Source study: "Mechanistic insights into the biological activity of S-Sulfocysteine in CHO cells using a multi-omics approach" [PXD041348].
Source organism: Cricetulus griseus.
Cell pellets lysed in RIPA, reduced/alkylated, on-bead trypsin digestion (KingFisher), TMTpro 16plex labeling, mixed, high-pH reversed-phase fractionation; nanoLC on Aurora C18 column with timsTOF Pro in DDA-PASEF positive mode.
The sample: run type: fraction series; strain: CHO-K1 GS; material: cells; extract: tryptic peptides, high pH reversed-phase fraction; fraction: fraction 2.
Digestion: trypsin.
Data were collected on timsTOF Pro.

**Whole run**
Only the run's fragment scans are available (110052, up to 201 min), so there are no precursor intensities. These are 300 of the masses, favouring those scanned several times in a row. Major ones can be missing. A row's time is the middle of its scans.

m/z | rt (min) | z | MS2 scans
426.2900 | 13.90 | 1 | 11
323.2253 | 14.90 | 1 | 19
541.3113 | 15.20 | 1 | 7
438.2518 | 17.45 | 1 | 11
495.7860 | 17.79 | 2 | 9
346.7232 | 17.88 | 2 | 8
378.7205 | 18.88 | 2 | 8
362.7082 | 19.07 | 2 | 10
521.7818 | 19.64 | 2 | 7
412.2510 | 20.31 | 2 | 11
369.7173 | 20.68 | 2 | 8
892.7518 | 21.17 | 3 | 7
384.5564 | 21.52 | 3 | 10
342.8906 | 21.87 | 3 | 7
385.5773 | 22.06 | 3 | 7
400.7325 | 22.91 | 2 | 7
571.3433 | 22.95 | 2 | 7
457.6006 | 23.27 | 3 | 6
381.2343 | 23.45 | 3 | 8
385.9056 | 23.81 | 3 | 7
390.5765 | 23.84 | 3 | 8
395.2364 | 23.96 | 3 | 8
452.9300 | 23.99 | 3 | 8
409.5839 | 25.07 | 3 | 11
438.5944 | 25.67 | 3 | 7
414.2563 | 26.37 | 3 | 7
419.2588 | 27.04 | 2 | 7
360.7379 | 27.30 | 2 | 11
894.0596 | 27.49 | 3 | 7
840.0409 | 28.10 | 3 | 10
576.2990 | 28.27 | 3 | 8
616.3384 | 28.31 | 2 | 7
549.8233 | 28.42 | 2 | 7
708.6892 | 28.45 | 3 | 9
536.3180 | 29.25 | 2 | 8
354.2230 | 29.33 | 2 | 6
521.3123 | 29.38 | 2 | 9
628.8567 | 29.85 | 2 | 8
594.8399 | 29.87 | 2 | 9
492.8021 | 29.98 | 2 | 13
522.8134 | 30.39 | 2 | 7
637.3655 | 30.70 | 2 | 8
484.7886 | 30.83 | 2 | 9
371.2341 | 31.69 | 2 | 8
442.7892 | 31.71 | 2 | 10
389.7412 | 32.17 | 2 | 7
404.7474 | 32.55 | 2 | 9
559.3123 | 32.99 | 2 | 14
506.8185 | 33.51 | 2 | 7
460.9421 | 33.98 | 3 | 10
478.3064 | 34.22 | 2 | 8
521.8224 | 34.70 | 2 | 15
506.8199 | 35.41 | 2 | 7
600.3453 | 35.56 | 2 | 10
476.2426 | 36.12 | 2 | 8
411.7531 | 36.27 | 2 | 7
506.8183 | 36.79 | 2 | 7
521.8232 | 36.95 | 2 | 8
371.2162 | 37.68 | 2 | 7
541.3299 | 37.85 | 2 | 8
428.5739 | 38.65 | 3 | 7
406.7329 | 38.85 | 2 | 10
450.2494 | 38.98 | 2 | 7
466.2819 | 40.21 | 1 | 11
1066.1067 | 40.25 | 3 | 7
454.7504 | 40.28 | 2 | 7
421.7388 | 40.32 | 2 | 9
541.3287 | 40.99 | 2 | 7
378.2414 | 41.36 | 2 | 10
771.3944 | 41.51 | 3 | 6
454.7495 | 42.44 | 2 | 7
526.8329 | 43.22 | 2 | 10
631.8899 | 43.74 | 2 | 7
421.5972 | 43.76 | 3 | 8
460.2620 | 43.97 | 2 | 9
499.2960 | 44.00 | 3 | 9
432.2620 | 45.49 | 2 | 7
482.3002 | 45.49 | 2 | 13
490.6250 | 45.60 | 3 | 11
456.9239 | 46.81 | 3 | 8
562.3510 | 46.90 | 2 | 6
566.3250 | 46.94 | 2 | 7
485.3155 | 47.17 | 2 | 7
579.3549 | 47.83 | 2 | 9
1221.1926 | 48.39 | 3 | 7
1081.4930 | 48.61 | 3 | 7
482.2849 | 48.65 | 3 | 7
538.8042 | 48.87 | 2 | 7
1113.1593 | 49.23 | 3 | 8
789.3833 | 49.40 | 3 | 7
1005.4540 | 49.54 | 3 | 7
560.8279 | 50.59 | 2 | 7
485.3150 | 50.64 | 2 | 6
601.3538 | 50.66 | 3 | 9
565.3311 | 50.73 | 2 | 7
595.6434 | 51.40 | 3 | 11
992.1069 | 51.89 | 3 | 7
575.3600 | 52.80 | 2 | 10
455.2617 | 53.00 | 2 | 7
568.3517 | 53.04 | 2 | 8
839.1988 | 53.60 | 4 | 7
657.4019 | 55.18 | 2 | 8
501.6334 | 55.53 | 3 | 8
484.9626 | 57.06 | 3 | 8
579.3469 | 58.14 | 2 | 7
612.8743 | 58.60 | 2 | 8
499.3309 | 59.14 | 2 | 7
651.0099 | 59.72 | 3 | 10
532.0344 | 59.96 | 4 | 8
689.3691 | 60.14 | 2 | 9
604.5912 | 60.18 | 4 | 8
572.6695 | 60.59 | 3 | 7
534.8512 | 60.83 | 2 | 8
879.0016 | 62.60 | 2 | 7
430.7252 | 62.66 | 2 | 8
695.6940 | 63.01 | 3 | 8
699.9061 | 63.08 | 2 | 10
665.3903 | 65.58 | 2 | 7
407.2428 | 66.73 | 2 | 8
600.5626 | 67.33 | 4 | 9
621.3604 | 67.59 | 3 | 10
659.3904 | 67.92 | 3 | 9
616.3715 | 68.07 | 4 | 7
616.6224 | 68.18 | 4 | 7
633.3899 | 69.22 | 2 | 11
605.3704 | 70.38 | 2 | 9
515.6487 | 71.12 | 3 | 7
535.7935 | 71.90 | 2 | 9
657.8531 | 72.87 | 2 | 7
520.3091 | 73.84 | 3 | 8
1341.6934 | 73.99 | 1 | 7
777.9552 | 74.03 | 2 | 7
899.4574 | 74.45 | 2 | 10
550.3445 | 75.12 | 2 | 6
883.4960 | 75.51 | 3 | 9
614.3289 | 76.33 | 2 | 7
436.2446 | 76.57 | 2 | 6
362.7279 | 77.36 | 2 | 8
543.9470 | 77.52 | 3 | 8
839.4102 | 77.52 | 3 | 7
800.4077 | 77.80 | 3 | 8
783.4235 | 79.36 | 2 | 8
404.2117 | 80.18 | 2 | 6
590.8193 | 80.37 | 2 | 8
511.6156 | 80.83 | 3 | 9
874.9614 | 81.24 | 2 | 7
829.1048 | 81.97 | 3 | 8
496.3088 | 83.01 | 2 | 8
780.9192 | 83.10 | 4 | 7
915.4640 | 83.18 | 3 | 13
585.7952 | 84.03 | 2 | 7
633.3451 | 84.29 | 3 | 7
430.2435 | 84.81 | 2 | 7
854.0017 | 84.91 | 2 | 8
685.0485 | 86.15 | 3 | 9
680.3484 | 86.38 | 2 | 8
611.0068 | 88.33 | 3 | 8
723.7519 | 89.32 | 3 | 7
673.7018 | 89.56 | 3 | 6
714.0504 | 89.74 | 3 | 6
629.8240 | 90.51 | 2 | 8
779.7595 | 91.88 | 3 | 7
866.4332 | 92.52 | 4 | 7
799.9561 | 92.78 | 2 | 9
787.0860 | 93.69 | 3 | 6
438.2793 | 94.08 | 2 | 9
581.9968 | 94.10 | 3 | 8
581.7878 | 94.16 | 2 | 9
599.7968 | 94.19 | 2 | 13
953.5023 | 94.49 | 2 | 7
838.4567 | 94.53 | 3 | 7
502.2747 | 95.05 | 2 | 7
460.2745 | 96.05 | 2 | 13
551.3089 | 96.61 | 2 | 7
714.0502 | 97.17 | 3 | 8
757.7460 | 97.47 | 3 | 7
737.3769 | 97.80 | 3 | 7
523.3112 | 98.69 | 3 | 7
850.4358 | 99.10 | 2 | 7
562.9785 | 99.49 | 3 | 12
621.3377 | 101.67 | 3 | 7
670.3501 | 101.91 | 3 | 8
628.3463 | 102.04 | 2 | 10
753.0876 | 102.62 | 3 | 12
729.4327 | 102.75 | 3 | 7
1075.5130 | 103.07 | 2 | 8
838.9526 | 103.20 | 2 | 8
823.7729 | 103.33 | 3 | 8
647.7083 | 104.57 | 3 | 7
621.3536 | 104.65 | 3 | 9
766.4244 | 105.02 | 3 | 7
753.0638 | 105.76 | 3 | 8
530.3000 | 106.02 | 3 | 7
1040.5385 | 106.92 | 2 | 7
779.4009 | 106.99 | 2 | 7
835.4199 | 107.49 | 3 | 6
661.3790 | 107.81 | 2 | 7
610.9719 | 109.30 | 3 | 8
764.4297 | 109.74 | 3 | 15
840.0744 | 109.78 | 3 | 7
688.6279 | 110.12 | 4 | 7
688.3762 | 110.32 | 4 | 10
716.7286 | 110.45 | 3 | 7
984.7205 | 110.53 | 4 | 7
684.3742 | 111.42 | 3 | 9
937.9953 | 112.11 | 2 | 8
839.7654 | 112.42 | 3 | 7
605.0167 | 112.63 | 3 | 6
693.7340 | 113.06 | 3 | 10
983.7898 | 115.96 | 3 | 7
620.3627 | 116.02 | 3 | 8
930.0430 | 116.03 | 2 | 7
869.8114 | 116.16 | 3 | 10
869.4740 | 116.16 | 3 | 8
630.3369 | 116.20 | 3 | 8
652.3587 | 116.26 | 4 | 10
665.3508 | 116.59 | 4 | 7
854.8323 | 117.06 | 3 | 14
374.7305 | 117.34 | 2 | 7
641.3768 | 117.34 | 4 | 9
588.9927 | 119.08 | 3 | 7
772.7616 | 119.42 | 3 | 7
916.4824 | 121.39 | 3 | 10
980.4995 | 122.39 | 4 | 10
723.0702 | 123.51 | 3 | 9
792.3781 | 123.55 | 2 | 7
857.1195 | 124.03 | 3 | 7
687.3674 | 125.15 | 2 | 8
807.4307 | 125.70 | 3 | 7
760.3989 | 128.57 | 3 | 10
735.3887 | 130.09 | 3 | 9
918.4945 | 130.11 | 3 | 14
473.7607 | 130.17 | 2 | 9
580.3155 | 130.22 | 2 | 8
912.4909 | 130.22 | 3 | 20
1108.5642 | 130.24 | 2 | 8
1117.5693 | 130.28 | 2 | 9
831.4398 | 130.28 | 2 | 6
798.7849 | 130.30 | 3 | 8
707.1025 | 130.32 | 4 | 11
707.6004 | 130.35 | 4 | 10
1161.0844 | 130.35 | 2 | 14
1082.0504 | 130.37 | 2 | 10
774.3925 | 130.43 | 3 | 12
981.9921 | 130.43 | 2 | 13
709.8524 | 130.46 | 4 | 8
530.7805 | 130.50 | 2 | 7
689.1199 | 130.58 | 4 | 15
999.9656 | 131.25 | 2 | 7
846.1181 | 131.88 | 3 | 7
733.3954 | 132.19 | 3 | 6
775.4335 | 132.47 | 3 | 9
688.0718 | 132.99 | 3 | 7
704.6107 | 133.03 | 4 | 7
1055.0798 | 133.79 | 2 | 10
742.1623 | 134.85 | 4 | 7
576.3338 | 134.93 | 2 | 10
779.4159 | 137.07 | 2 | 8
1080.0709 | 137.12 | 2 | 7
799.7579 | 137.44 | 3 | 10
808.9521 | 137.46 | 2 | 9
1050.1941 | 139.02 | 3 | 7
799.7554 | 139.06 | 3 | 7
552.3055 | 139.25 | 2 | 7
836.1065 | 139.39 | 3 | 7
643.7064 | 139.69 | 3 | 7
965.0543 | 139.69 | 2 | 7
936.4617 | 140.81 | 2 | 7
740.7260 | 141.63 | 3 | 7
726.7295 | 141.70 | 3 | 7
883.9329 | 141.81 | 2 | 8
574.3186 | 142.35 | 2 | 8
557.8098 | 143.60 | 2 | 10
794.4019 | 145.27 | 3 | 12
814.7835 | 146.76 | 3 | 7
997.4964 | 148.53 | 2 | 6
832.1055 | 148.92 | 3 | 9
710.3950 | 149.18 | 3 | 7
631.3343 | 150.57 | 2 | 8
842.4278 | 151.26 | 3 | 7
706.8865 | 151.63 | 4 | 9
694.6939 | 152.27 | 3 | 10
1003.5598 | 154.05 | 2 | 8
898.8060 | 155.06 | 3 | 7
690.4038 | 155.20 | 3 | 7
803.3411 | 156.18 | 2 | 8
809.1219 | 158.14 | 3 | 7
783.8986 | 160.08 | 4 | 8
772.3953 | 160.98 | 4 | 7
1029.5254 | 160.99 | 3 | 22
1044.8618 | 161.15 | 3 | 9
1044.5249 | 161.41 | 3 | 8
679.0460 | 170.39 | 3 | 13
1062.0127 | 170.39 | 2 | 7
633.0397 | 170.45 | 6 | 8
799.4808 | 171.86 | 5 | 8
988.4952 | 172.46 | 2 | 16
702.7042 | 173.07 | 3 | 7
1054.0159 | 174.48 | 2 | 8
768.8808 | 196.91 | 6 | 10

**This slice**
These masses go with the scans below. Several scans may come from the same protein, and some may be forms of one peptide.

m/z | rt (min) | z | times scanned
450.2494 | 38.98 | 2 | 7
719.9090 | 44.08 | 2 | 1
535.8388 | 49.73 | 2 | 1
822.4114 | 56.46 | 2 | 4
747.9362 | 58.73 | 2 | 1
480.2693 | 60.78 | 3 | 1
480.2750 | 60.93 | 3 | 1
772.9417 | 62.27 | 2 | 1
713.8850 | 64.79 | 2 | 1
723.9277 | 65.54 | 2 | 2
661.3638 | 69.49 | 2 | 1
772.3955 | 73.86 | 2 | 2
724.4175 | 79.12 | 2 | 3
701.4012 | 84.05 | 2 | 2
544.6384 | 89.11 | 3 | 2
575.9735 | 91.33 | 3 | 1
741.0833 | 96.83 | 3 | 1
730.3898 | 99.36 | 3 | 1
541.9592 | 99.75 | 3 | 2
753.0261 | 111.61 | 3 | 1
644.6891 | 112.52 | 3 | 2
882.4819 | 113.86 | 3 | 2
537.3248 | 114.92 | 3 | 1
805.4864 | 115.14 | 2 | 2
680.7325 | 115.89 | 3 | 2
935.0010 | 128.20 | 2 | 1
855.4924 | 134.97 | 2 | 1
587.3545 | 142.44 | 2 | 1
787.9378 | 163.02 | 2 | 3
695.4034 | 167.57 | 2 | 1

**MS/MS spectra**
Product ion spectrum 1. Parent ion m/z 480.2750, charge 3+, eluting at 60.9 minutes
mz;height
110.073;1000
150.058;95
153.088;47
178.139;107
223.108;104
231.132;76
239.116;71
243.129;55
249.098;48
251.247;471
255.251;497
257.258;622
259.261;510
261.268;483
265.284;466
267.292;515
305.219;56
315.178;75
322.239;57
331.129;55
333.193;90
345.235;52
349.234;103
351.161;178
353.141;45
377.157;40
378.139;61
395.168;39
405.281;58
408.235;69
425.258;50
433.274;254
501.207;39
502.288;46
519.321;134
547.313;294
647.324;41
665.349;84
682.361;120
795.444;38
Annotated peaks: 425.258 = y3; 682.361 = y5; 795.444 = y6; 433.274 = b1; 547.313 = b2; 408.235 = y3-NH3; 405.281 = a1; 519.321 = a2; 377.157 = int. QEH-H2O; 395.168 = int. QEH; 110.073 = Imm-H
Plausible peptides:
1. (+304.21)-QNPLQEHLR | 99%

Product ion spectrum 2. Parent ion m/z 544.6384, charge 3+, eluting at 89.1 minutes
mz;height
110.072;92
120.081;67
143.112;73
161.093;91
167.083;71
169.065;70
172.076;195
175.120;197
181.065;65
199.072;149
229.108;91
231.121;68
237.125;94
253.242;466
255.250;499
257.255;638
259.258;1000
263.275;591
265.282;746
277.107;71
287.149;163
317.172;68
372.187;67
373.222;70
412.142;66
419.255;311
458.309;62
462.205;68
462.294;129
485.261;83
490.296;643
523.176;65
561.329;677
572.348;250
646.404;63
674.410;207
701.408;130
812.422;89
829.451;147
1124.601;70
Annotated peaks: 175.120 = y1; 458.309 = y4; 572.348 = y5; 701.408 = y6; 829.451 = y7; 419.255 = b1; 490.296 = b2; 561.329 = b3; 674.410 = b4; 812.422 = y7-NH3; 1124.601 = y10-H2O; 462.294 = a2
Plausible peptides:
1. (+304.21)-NAALEQENGLLR | 99%

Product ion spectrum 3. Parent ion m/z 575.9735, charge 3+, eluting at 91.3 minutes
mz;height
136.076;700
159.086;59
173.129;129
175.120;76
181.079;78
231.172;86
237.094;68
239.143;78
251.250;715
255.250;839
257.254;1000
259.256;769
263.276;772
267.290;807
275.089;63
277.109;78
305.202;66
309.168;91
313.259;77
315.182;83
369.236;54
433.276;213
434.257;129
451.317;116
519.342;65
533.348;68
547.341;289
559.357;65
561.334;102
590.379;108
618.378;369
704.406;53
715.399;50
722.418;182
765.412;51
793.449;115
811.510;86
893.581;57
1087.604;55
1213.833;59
Annotated peaks: 175.120 = y1; 559.357 = y5; 722.418 = y6; 793.449 = y7; 433.276 = b1; 561.334 = b2; 704.406 = y6-H2O; 136.076 = Imm-Y
Plausible peptides:
1. (+304.21)-QQQDEAYLASLR | 99%

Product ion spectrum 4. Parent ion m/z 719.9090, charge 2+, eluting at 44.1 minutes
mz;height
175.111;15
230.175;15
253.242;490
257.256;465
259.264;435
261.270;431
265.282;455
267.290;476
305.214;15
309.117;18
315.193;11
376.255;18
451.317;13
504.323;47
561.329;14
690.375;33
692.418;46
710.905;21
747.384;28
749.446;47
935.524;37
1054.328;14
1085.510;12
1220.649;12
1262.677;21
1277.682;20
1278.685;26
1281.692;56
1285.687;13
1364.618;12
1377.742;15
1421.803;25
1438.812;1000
Annotated peaks: 451.317 = y1; 692.418 = y4; 749.446 = y5; 935.524 = y7; 376.255 = b1; 561.329 = b3; 690.375 = b4; 747.384 = b5; 710.905 = precursor-H2O(2+); 1438.812 = precursor; 305.214 = tag ion
Plausible peptides:
1. (+304.21)-AQGEGPGSK(+304.21) | 90%

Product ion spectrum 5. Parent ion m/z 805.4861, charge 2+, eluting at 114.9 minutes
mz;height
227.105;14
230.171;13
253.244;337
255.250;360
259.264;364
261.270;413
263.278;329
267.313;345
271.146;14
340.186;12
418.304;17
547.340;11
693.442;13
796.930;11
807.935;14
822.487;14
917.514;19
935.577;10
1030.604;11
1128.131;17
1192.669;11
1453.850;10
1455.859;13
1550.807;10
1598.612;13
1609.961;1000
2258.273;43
Annotated peaks: 693.442 = y3; 822.487 = y4; 935.577 = y5; 1192.669 = y7; 418.304 = b1; 547.340 = b2; 917.514 = b5; 1030.604 = b6; 1609.961 = precursor
Plausible peptides:
1. (+304.21)-LEQLELEK(+304.21) | 90%

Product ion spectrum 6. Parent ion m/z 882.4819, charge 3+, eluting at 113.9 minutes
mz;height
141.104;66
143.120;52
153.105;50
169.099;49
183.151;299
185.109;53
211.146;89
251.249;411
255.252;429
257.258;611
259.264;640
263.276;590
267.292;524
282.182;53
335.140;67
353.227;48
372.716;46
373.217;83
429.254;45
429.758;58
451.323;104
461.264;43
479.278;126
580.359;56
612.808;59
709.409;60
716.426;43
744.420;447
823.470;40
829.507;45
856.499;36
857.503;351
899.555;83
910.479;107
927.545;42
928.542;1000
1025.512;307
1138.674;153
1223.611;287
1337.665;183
Annotated peaks: 451.323 = y1; 580.359 = y2; 709.409 = y3; 910.479 = y5; 1025.512 = y6; 1223.611 = y8; 1337.665 = y9; 479.278 = b2; 744.420 = b5; 857.503 = b6; 928.542 = b7; 1138.674 = b9; 461.264 = b2-H2O; 716.426 = a5; 829.507 = a6; 169.099 = int. PA; 183.151 = int. PL-CO; 211.146 = int. PL; 282.182 = int. PAI
Plausible peptides:
1. (+304.21)-SSPPAIAPLAVNPTDSNEEK(+304.21) | 99%

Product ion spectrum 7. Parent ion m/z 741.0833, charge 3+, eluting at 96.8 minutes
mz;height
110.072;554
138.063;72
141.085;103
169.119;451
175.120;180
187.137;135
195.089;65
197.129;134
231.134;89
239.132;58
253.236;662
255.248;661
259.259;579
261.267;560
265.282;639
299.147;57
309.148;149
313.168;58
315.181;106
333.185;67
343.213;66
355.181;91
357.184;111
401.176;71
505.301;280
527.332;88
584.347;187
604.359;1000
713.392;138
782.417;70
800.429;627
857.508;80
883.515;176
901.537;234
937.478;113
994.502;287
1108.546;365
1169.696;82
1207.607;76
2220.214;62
Annotated peaks: 175.120 = y1; 527.332 = y5; 584.347 = y6; 713.392 = y7; 800.429 = y8; 937.478 = y9; 994.502 = y10; 1108.546 = y11; 1207.607 = y12; 505.301 = b2; 604.359 = b3; 901.537 = b6; 782.417 = y8-H2O; 883.515 = b6-H2O; 195.089 = int. GH; 197.129 = int. VP; 110.072 = Imm-H
Plausible peptides:
1. (+304.21)-AEVPVTIVNGHSEGPALAR | 99%

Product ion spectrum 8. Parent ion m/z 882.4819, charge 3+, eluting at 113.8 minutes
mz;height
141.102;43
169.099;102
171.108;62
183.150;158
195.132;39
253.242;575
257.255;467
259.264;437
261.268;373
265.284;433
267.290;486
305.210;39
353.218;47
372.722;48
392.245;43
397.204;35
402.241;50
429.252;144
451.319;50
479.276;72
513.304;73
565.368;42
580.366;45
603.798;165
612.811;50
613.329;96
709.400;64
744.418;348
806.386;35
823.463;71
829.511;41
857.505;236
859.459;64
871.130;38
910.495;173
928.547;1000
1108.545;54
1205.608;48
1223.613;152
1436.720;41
The same precursor as scan 6 and at about the same time. Shared peaks include that scan's b5, b6, b7, y1, y2, y3, y5 and y8.
Annotated peaks: 451.319 = y1; 580.366 = y2; 709.400 = y3; 823.463 = y4; 910.495 = y5; 1223.613 = y8; 1436.720 = y10; 859.459 = y13(2+); 392.245 = b1; 479.276 = b2; 744.418 = b5; 857.505 = b6; 928.547 = b7; 1108.545 = y7-H2O; 1205.608 = y8-H2O; 603.798 = y8-NH3(2+); 829.511 = a6; 141.102 = int. PA-CO; 169.099 = int. PA; 353.218 = int. PAIA
Plausible peptides:
1. (+304.21)-SSPPAIAPLAVNPTDSNEEK(+304.21) | 99%

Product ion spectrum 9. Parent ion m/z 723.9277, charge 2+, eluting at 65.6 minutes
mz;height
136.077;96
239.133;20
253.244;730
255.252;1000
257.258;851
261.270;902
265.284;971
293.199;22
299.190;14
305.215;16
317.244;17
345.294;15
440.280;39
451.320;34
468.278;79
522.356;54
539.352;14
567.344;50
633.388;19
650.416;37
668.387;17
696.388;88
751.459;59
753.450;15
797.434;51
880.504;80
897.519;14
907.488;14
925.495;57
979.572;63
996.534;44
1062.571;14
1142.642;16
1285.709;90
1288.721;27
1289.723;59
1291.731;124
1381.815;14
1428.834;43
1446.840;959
Annotated peaks: 451.320 = y1; 522.356 = y2; 650.416 = y3; 751.459 = y4; 880.504 = y5; 979.572 = y6; 468.278 = b1; 567.344 = b2; 696.388 = b3; 797.434 = b4; 925.495 = b5; 996.534 = b6; 633.388 = y3-NH3; 907.488 = b5-H2O; 440.280 = a1; 539.352 = a2; 668.387 = a3; 1446.840 = precursor; 136.077 = Imm-Y; 305.215 = tag ion
Plausible peptides:
1. (+304.21)-YVETQAK(+304.21) | 90%

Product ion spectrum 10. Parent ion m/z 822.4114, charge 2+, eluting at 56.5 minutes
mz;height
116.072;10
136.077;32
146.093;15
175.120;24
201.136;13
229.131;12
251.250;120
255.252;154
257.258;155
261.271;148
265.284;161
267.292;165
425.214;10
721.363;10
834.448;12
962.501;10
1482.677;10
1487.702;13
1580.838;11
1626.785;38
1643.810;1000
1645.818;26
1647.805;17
Annotated peaks: 175.120 = y1; 425.214 = y3; 721.363 = b3; 834.448 = b4; 962.501 = b5; 1643.810 = precursor; 136.077 = Imm-Y
Plausible peptides:
1. (+304.21)-C(+57.02)QQLQQEYSR | 90%

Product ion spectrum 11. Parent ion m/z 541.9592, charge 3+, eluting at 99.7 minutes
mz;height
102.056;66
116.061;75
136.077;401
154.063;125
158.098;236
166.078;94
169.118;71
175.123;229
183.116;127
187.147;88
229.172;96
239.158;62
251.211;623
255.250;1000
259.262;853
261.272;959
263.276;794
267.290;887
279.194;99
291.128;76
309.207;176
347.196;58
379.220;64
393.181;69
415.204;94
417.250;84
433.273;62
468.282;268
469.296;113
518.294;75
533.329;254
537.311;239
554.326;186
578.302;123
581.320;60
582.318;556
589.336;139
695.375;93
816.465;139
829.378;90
Annotated peaks: 175.123 = y1; 417.250 = y3; 518.294 = y4; 589.336 = y5; 816.465 = y7; 468.282 = b1; 554.326 = a2; 102.056 = Imm-E; 136.077 = Imm-Y
Plausible peptides:
1. (+304.21)-YNPENLATLER | 99%

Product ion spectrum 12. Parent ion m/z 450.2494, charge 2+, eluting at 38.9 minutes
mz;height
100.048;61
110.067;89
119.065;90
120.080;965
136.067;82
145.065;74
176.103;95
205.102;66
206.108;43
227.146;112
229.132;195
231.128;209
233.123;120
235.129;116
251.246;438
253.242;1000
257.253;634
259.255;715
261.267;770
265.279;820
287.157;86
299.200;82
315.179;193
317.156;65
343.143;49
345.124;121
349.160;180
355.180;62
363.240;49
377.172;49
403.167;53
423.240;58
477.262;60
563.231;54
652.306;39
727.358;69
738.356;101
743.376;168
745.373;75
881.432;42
Annotated peaks: none made
Plausible peptides: no peptide assigned

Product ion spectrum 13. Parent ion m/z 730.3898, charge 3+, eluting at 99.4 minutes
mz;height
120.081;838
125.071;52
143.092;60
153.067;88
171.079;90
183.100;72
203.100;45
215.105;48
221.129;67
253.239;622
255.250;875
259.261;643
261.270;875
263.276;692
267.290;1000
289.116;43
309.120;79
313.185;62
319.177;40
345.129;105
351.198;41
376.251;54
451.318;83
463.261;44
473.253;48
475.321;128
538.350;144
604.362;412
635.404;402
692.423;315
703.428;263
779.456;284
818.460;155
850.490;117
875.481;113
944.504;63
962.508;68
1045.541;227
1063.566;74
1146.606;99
Annotated peaks: 451.318 = y1; 538.350 = y2; 635.404 = y3; 692.423 = y4; 779.456 = y5; 850.490 = y6; 376.251 = b1; 475.321 = b2; 604.362 = b3; 703.428 = b4; 818.460 = b5; 875.481 = b6; 962.508 = b7; 1063.566 = b8; 944.504 = b7-H2O; 1045.541 = b8-H2O; 120.081 = Imm-F
Plausible peptides:
1. (+304.21)-AVEVDGSTFEASGPSK(+304.21) | 99%

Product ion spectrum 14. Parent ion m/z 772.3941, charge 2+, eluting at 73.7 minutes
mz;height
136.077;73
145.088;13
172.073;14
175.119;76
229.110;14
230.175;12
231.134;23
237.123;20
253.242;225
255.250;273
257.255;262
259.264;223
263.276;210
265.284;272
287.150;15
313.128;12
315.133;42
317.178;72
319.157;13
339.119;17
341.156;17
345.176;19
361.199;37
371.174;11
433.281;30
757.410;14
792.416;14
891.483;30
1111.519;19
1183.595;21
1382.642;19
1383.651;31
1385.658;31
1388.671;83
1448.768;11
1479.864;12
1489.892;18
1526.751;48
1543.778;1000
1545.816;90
Annotated peaks: 175.119 = y1; 361.199 = y2; 1111.519 = y9; 792.416 = b5; 891.483 = b6; 1183.595 = b8; 1543.778 = precursor; 136.077 = Imm-Y
Plausible peptides:
1. (+304.21)-QGNSTVYEWR | 90%

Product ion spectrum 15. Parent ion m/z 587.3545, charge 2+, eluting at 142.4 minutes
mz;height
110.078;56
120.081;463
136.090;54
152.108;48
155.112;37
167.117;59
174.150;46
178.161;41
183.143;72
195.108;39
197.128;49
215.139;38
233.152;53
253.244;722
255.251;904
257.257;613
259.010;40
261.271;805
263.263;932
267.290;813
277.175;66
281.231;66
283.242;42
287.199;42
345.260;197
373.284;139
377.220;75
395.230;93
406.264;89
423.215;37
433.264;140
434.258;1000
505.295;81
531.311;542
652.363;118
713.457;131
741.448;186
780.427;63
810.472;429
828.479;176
Annotated peaks: 233.152 = y2; 433.264 = y4; 434.258 = b1; 531.311 = b2; 741.448 = b4; 828.479 = b5; 215.139 = y2-H2O; 810.472 = b5-H2O; 406.264 = a1; 713.457 = a4; 395.230 = int. PPLS
Plausible peptides:
1. (+304.21)-EPPLSLTI | 98%

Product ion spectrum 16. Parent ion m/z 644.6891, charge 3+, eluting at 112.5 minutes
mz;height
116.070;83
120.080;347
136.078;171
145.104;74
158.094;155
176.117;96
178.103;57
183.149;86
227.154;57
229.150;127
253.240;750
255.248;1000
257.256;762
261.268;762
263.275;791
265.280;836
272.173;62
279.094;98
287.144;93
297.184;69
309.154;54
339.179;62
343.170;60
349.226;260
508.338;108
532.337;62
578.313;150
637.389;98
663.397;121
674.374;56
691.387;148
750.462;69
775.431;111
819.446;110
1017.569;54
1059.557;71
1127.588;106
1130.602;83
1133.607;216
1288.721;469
Annotated peaks: 508.338 = y2; 637.389 = y3; 750.462 = y4; 578.313 = b3; 691.387 = b4; 819.446 = b5; 663.397 = a4; 120.080 = Imm-F
Plausible peptides:
1. (+304.21)-ESGLQFSELEGK(+304.21) | 90%

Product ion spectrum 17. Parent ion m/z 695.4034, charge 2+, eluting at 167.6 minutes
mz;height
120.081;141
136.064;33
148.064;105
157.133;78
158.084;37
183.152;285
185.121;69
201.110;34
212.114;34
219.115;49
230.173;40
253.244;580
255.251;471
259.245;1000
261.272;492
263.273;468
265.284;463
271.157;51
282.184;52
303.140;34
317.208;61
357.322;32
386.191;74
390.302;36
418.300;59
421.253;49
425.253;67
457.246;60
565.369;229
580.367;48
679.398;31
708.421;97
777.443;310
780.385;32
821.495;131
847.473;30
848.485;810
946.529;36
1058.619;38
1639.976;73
Annotated peaks: 418.300 = b1; 565.369 = b2; 777.443 = b4; 848.485 = b5; 1058.619 = b7; 390.302 = a1; 282.184 = int. APL; 120.081 = Imm-F
Plausible peptides:
1. (+304.21)-LFPDAPLALE | 98%

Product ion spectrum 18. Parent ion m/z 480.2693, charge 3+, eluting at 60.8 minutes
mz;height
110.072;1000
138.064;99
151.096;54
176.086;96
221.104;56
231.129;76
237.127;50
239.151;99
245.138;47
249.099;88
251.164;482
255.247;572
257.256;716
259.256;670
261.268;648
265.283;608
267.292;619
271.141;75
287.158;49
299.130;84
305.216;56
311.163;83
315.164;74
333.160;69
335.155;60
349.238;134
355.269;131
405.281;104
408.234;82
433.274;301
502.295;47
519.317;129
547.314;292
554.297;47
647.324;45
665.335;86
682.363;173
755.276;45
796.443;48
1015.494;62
Same precursor as scan 1 and at about the same time. The peaks in common include scan 1's b1, b2 and y5.
Annotated peaks: 554.297 = y4; 682.363 = y5; 433.274 = b1; 547.314 = b2; 408.234 = y3-NH3; 665.335 = y5-NH3; 405.281 = a1; 519.317 = a2; 110.072 = Imm-H; 305.216 = tag ion
Plausible peptides:
1. (+304.21)-QNPLQEHLR | 90%

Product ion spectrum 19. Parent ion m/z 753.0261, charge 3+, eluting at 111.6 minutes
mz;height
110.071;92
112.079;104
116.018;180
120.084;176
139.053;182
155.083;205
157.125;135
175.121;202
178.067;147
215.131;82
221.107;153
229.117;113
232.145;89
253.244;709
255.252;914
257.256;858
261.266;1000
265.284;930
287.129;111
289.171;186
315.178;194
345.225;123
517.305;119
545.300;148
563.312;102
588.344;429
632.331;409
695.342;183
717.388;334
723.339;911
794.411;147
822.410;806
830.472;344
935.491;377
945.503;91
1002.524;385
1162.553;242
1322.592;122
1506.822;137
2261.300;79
Annotated peaks: 175.121 = y1; 232.145 = y2; 345.225 = y3; 517.305 = y5; 588.344 = y6; 717.388 = y7; 830.472 = y8; 945.503 = y9; 1002.524 = y10; 1162.553 = y11; 1322.592 = y12; 563.312 = b4; 723.339 = b5; 822.410 = b6; 935.491 = b7; 545.300 = b4-H2O; 695.342 = a5; 794.411 = a6
Plausible peptides:
1. (+304.21)-GGGSC(+57.02)VLC(+57.02)C(+57.02)GDLEATALGR | 99%

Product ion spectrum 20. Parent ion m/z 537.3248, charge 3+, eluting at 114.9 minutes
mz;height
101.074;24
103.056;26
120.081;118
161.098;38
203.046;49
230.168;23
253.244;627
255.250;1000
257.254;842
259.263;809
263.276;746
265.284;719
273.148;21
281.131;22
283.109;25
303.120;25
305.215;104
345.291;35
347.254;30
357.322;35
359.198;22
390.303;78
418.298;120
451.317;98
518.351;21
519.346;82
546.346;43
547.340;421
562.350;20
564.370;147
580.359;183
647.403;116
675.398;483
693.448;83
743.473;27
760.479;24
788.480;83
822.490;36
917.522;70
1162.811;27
The same neutral mass as scan 5, at another charge and at about the same time. Recurring here: that scan's b1, b2, b5, y3 and y4.
Annotated peaks: 451.317 = y1; 580.359 = y2; 693.448 = y3; 822.490 = y4; 418.298 = b1; 547.340 = b2; 675.398 = b3; 788.480 = b4; 917.522 = b5; 562.350 = y2-H2O; 390.303 = a1; 519.346 = a2; 647.403 = a3; 305.215 = tag ion
Plausible peptides:
1. (+304.21)-LEQLELEK(+304.21) | 99%

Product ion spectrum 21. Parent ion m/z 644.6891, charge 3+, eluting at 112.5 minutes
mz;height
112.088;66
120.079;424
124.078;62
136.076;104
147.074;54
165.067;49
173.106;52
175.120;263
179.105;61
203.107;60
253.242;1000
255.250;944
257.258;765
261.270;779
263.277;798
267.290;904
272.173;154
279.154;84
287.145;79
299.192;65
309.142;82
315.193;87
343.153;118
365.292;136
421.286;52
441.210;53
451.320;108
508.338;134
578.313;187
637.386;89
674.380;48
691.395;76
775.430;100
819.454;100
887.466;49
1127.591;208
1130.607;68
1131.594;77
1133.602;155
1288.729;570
The same precursor as scan 16 and at about the same time. Shared peaks include scan 16's b3, b4, b5, y2 and y3.
Annotated peaks: 451.320 = y1; 508.338 = y2; 637.386 = y3; 578.313 = b3; 691.395 = b4; 819.454 = b5; 120.079 = Imm-F
Plausible peptides:
1. (+304.21)-ESGLQFSELEGK(+304.21) | 90%

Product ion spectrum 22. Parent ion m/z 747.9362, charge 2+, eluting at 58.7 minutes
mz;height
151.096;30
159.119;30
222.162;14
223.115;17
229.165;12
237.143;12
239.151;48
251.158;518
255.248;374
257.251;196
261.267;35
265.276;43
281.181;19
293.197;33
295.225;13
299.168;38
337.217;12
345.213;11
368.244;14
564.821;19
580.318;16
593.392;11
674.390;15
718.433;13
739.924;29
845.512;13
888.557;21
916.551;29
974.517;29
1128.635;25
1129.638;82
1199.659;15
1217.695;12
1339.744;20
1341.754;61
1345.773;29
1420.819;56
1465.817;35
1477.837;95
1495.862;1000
Annotated peaks: none made
Plausible peptides: no confident match

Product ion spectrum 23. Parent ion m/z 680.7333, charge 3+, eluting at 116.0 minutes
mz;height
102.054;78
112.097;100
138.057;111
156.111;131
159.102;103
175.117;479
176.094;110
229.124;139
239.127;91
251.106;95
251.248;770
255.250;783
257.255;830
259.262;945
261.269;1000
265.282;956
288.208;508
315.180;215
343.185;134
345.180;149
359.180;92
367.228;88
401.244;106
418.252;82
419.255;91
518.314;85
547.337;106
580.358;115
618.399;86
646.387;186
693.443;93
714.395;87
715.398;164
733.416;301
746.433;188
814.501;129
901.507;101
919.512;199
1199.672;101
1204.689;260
Annotated peaks: 693.443 = y3; 419.255 = b1; 646.387 = b3; 733.416 = b4; 919.512 = b6; 715.398 = b4-H2O; 901.507 = b6-H2O; 102.054 = Imm-E
Plausible peptides:
1. (+304.21)-NVQSVSIVDTELK(+304.21) | 90%

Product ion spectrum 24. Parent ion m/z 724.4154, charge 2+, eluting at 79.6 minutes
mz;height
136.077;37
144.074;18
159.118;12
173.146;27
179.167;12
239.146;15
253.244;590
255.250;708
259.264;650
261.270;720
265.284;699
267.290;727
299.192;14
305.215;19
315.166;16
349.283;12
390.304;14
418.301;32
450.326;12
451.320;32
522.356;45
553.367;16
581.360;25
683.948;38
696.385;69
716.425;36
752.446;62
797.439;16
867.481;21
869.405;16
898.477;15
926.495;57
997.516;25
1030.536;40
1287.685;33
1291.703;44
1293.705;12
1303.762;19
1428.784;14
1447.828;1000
Annotated peaks: 451.320 = y1; 522.356 = y2; 752.446 = y4; 867.481 = y5; 1030.536 = y6; 418.301 = b1; 581.360 = b2; 696.385 = b3; 797.439 = b4; 926.495 = b5; 997.516 = b6; 390.304 = a1; 553.367 = a2; 1447.828 = precursor; 136.077 = Imm-Y; 305.215 = tag ion
Plausible peptides:
1. (+304.21)-LYDTEAK(+304.21) | 90%

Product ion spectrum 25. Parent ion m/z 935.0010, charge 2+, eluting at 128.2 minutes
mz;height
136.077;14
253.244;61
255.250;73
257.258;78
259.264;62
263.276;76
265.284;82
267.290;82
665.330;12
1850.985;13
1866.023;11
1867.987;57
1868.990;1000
Annotated peaks: 665.330 = y5; 1868.990 = precursor; 136.077 = Imm-Y
Plausible peptides:
1. (+304.21)-GSDALTLLEYPETR | 60%

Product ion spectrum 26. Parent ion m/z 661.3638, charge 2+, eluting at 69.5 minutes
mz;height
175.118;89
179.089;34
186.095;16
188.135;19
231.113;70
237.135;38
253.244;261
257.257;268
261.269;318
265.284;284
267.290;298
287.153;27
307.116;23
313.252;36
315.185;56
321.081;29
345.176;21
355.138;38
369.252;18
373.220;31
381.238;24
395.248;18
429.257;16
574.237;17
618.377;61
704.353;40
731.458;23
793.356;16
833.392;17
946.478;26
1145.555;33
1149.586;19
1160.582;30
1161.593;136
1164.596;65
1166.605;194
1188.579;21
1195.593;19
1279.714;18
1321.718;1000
Annotated peaks: 175.118 = y1; 704.353 = y5; 833.392 = y6; 946.478 = y7; 618.377 = b3; 731.458 = b4; 574.237 = y4-NH3; 1321.718 = precursor
Plausible peptides:
1. (+304.21)-ALEIC(+57.02)QQR | 90%

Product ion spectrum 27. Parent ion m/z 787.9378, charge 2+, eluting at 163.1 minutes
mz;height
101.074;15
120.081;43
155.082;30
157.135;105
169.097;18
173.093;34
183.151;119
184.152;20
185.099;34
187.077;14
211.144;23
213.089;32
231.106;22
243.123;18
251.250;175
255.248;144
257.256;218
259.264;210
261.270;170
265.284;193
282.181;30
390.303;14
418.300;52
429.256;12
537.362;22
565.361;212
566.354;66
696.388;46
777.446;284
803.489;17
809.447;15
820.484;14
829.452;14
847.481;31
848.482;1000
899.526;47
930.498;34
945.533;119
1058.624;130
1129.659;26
Against scan 17, the neutral mass is about 185.07 Da heavier. Shared peaks include scan 17's b1, b2, b4, b5 and b7.
Annotated peaks: 418.300 = b1; 565.361 = b2; 777.446 = b4; 848.482 = b5; 945.533 = b6; 1058.624 = b7; 1129.659 = b8; 390.303 = a1; 537.362 = a2; 820.484 = a5; 169.097 = int. AP; 183.151 = int. PL-CO; 211.144 = int. PL; 213.089 = int. PD; 282.181 = int. APL; 120.081 = Imm-F; 184.152 = int. PL-CO+i
Plausible peptides:
1. (+304.21)-LFPDAPLALEAN | 99%

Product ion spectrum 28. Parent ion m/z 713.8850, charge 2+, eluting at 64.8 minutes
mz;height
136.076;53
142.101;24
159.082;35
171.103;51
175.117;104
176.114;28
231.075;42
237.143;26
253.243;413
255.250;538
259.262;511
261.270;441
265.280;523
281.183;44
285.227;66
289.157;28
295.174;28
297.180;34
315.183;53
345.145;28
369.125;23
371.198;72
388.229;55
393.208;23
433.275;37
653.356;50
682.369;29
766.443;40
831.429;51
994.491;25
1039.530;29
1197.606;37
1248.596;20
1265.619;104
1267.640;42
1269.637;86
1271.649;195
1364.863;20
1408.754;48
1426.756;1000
Annotated peaks: 175.117 = y1; 388.229 = y3; 831.429 = y8; 994.491 = y9; 433.275 = b1; 653.356 = b3; 766.443 = b4; 1039.530 = b7; 371.198 = y3-NH3; 1426.756 = precursor; 136.076 = Imm-Y
Plausible peptides:
1. (+304.21)-QYGITGDNVR | 90%

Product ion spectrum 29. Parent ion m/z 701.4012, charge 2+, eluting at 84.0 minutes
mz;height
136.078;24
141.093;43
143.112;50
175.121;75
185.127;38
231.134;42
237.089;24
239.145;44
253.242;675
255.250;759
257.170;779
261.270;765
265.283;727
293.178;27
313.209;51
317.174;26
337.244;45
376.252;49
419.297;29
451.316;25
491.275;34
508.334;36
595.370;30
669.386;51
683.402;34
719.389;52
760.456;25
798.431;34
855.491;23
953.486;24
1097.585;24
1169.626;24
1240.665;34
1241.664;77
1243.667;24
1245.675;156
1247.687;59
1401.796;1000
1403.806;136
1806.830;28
Annotated peaks: 451.316 = y1; 683.402 = y3; 798.431 = y4; 376.252 = b1; 491.275 = b2; 719.389 = b4
Plausible peptides:
1. (+304.21)-ADLDTMK(+304.21) | 75%

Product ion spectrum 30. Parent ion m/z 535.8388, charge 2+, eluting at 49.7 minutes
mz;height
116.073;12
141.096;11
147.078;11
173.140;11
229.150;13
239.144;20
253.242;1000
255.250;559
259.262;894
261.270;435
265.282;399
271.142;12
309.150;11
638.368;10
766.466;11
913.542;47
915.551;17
Annotated peaks: none made
Plausible peptides: none found

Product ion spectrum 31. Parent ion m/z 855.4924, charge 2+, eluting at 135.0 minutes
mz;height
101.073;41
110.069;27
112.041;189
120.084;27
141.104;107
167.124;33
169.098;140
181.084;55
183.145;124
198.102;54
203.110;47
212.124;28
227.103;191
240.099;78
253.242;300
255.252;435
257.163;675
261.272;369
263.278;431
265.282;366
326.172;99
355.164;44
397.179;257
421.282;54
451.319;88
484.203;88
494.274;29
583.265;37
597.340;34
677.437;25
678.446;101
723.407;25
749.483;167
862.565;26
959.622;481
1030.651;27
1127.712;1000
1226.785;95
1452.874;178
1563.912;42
Annotated peaks: 451.319 = y1; 678.446 = y3; 749.483 = y4; 862.565 = y5; 959.622 = y6; 1030.651 = y7; 1127.712 = y8; 1226.785 = y9; 1452.874 = y11; 355.164 = b3; 484.203 = b4; 583.265 = b5; 1563.912 = y12-NH3; 240.099 = b2-H2O; 326.172 = int. PEV
Plausible peptides:
1. (+42.01)-SQPEVPAPLANLK(+304.21) | 99%

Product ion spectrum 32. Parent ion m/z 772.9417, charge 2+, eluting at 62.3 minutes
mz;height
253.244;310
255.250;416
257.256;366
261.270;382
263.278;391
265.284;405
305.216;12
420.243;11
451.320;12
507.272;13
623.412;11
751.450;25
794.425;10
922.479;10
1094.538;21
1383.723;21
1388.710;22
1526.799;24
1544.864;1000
Annotated peaks: 451.320 = y1; 623.412 = y3; 751.450 = y4; 420.243 = b1; 507.272 = b2; 794.425 = b5; 922.479 = b6; 305.216 = tag ion
Plausible peptides:
1. (+304.21)-DSLSSQATK(+304.21) | 90%

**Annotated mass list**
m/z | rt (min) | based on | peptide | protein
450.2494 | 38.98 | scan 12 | unlabelled | -
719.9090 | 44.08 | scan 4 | (+304.21)-AQGEGPGSK(+304.21) | Znf598
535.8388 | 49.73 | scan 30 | unlabelled | -
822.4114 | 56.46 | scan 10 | (+304.21)-C(+57.02)QQLQQEYSR | Cdk5rap3
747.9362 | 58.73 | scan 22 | unlabelled | -
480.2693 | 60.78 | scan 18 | (+304.21)-QNPLQEHLR | Commd4
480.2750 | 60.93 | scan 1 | (+304.21)-QNPLQEHLR | Commd4
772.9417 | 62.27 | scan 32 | (+304.21)-DSLSSQATK(+304.21) | Wdr91
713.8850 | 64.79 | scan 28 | (+304.21)-QYGITGDNVR | Cdk5rap3
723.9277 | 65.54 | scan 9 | (+304.21)-YVETQAK(+304.21) | Eif3k
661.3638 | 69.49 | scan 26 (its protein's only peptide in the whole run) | (+304.21)-ALEIC(+57.02)QQR | Vps41 (rests on one peptide)
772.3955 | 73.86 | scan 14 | (+304.21)-QGNSTVYEWR | Cdk5rap3
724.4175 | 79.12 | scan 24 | (+304.21)-LYDTEAK(+304.21) | Wdr91
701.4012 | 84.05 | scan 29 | (+304.21)-ADLDTMK(+304.21) (uncertain) | -
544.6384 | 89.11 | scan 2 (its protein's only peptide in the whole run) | (+304.21)-NAALEQENGLLR | TSC22 domain family protein 4 (A0A061I7F6) (rests on one peptide)
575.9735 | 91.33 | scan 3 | (+304.21)-QQQDEAYLASLR | Faf2
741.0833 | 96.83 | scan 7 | (+304.21)-AEVPVTIVNGHSEGPALAR | Znf598
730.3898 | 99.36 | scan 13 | (+304.21)-AVEVDGSTFEASGPSK(+304.21) | Ilf3
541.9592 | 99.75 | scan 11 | (+304.21)-YNPENLATLER | Eif3k
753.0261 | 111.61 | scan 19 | (+304.21)-GGGSC(+57.02)VLC(+57.02)C(+57.02)GDLEATALGR | Znf598
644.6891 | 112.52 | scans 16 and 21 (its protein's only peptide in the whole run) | (+304.21)-ESGLQFSELEGK(+304.21) | Kdm1b (rests on one peptide)
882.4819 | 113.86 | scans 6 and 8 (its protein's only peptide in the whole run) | (+304.21)-SSPPAIAPLAVNPTDSNEEK(+304.21) | Eukaryotic translation initiation factor 2D (G3HAZ8) (rests on one peptide)
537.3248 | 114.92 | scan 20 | (+304.21)-LEQLELEK(+304.21) | Fam107b
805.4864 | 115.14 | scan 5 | (+304.21)-LEQLELEK(+304.21) | Fam107b
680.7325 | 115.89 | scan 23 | (+304.21)-NVQSVSIVDTELK(+304.21) | Trip13
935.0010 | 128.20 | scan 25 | (+304.21)-GSDALTLLEYPETR (uncertain) | Cdk5rap3, if the peptide is right
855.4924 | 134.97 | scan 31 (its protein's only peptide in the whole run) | (+42.01)-SQPEVPAPLANLK(+304.21) | aldehyde dehydrogenase (NAD(+)) (A0A9J7FNL7) (rests on one peptide)
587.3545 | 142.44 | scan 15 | (+304.21)-EPPLSLTI | Ilf3
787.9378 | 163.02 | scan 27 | (+304.21)-LFPDAPLALEAN | Ilf3
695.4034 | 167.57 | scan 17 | (+304.21)-LFPDAPLALE | Ilf3

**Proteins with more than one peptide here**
- Scans 4, 7 and 19: 3 peptides of RING-type E3 ubiquitin transferase (Znf598, A0A8C2MQG2). These scans cover residues 28-46, 398-406 and 625-643 of its 904 residues.
- Scans 9 and 11: 2 peptides of Eukaryotic translation initiation factor 3 subunit K (Eif3k, A0A8C2MH34). These scans cover residues 21-38 of its 218 residues.
- Scans 10, 14 and 28: 3 peptides of CDK5 regulatory subunit associated protein 3 (Cdk5rap3, A0A8C2LKA0). These scans cover residues 136-145, 167-176 and 232-241 of its 502 residues. Scan 25 may belong here too.
- Scans 13, 15, 17 and 27: 4 peptides of Interleukin enhancer-binding factor 3 isoform X1 (Ilf3, A0A9J7FV24). These scans cover residues 180-187, 453-468 and 610-621 of its 918 residues.
- Scans 24 and 32: 2 peptides of WD repeat-containing protein 91 (Wdr91, A0A8C2MVL0). These scans cover residues 292-300 and 475-481 of its 745 residues.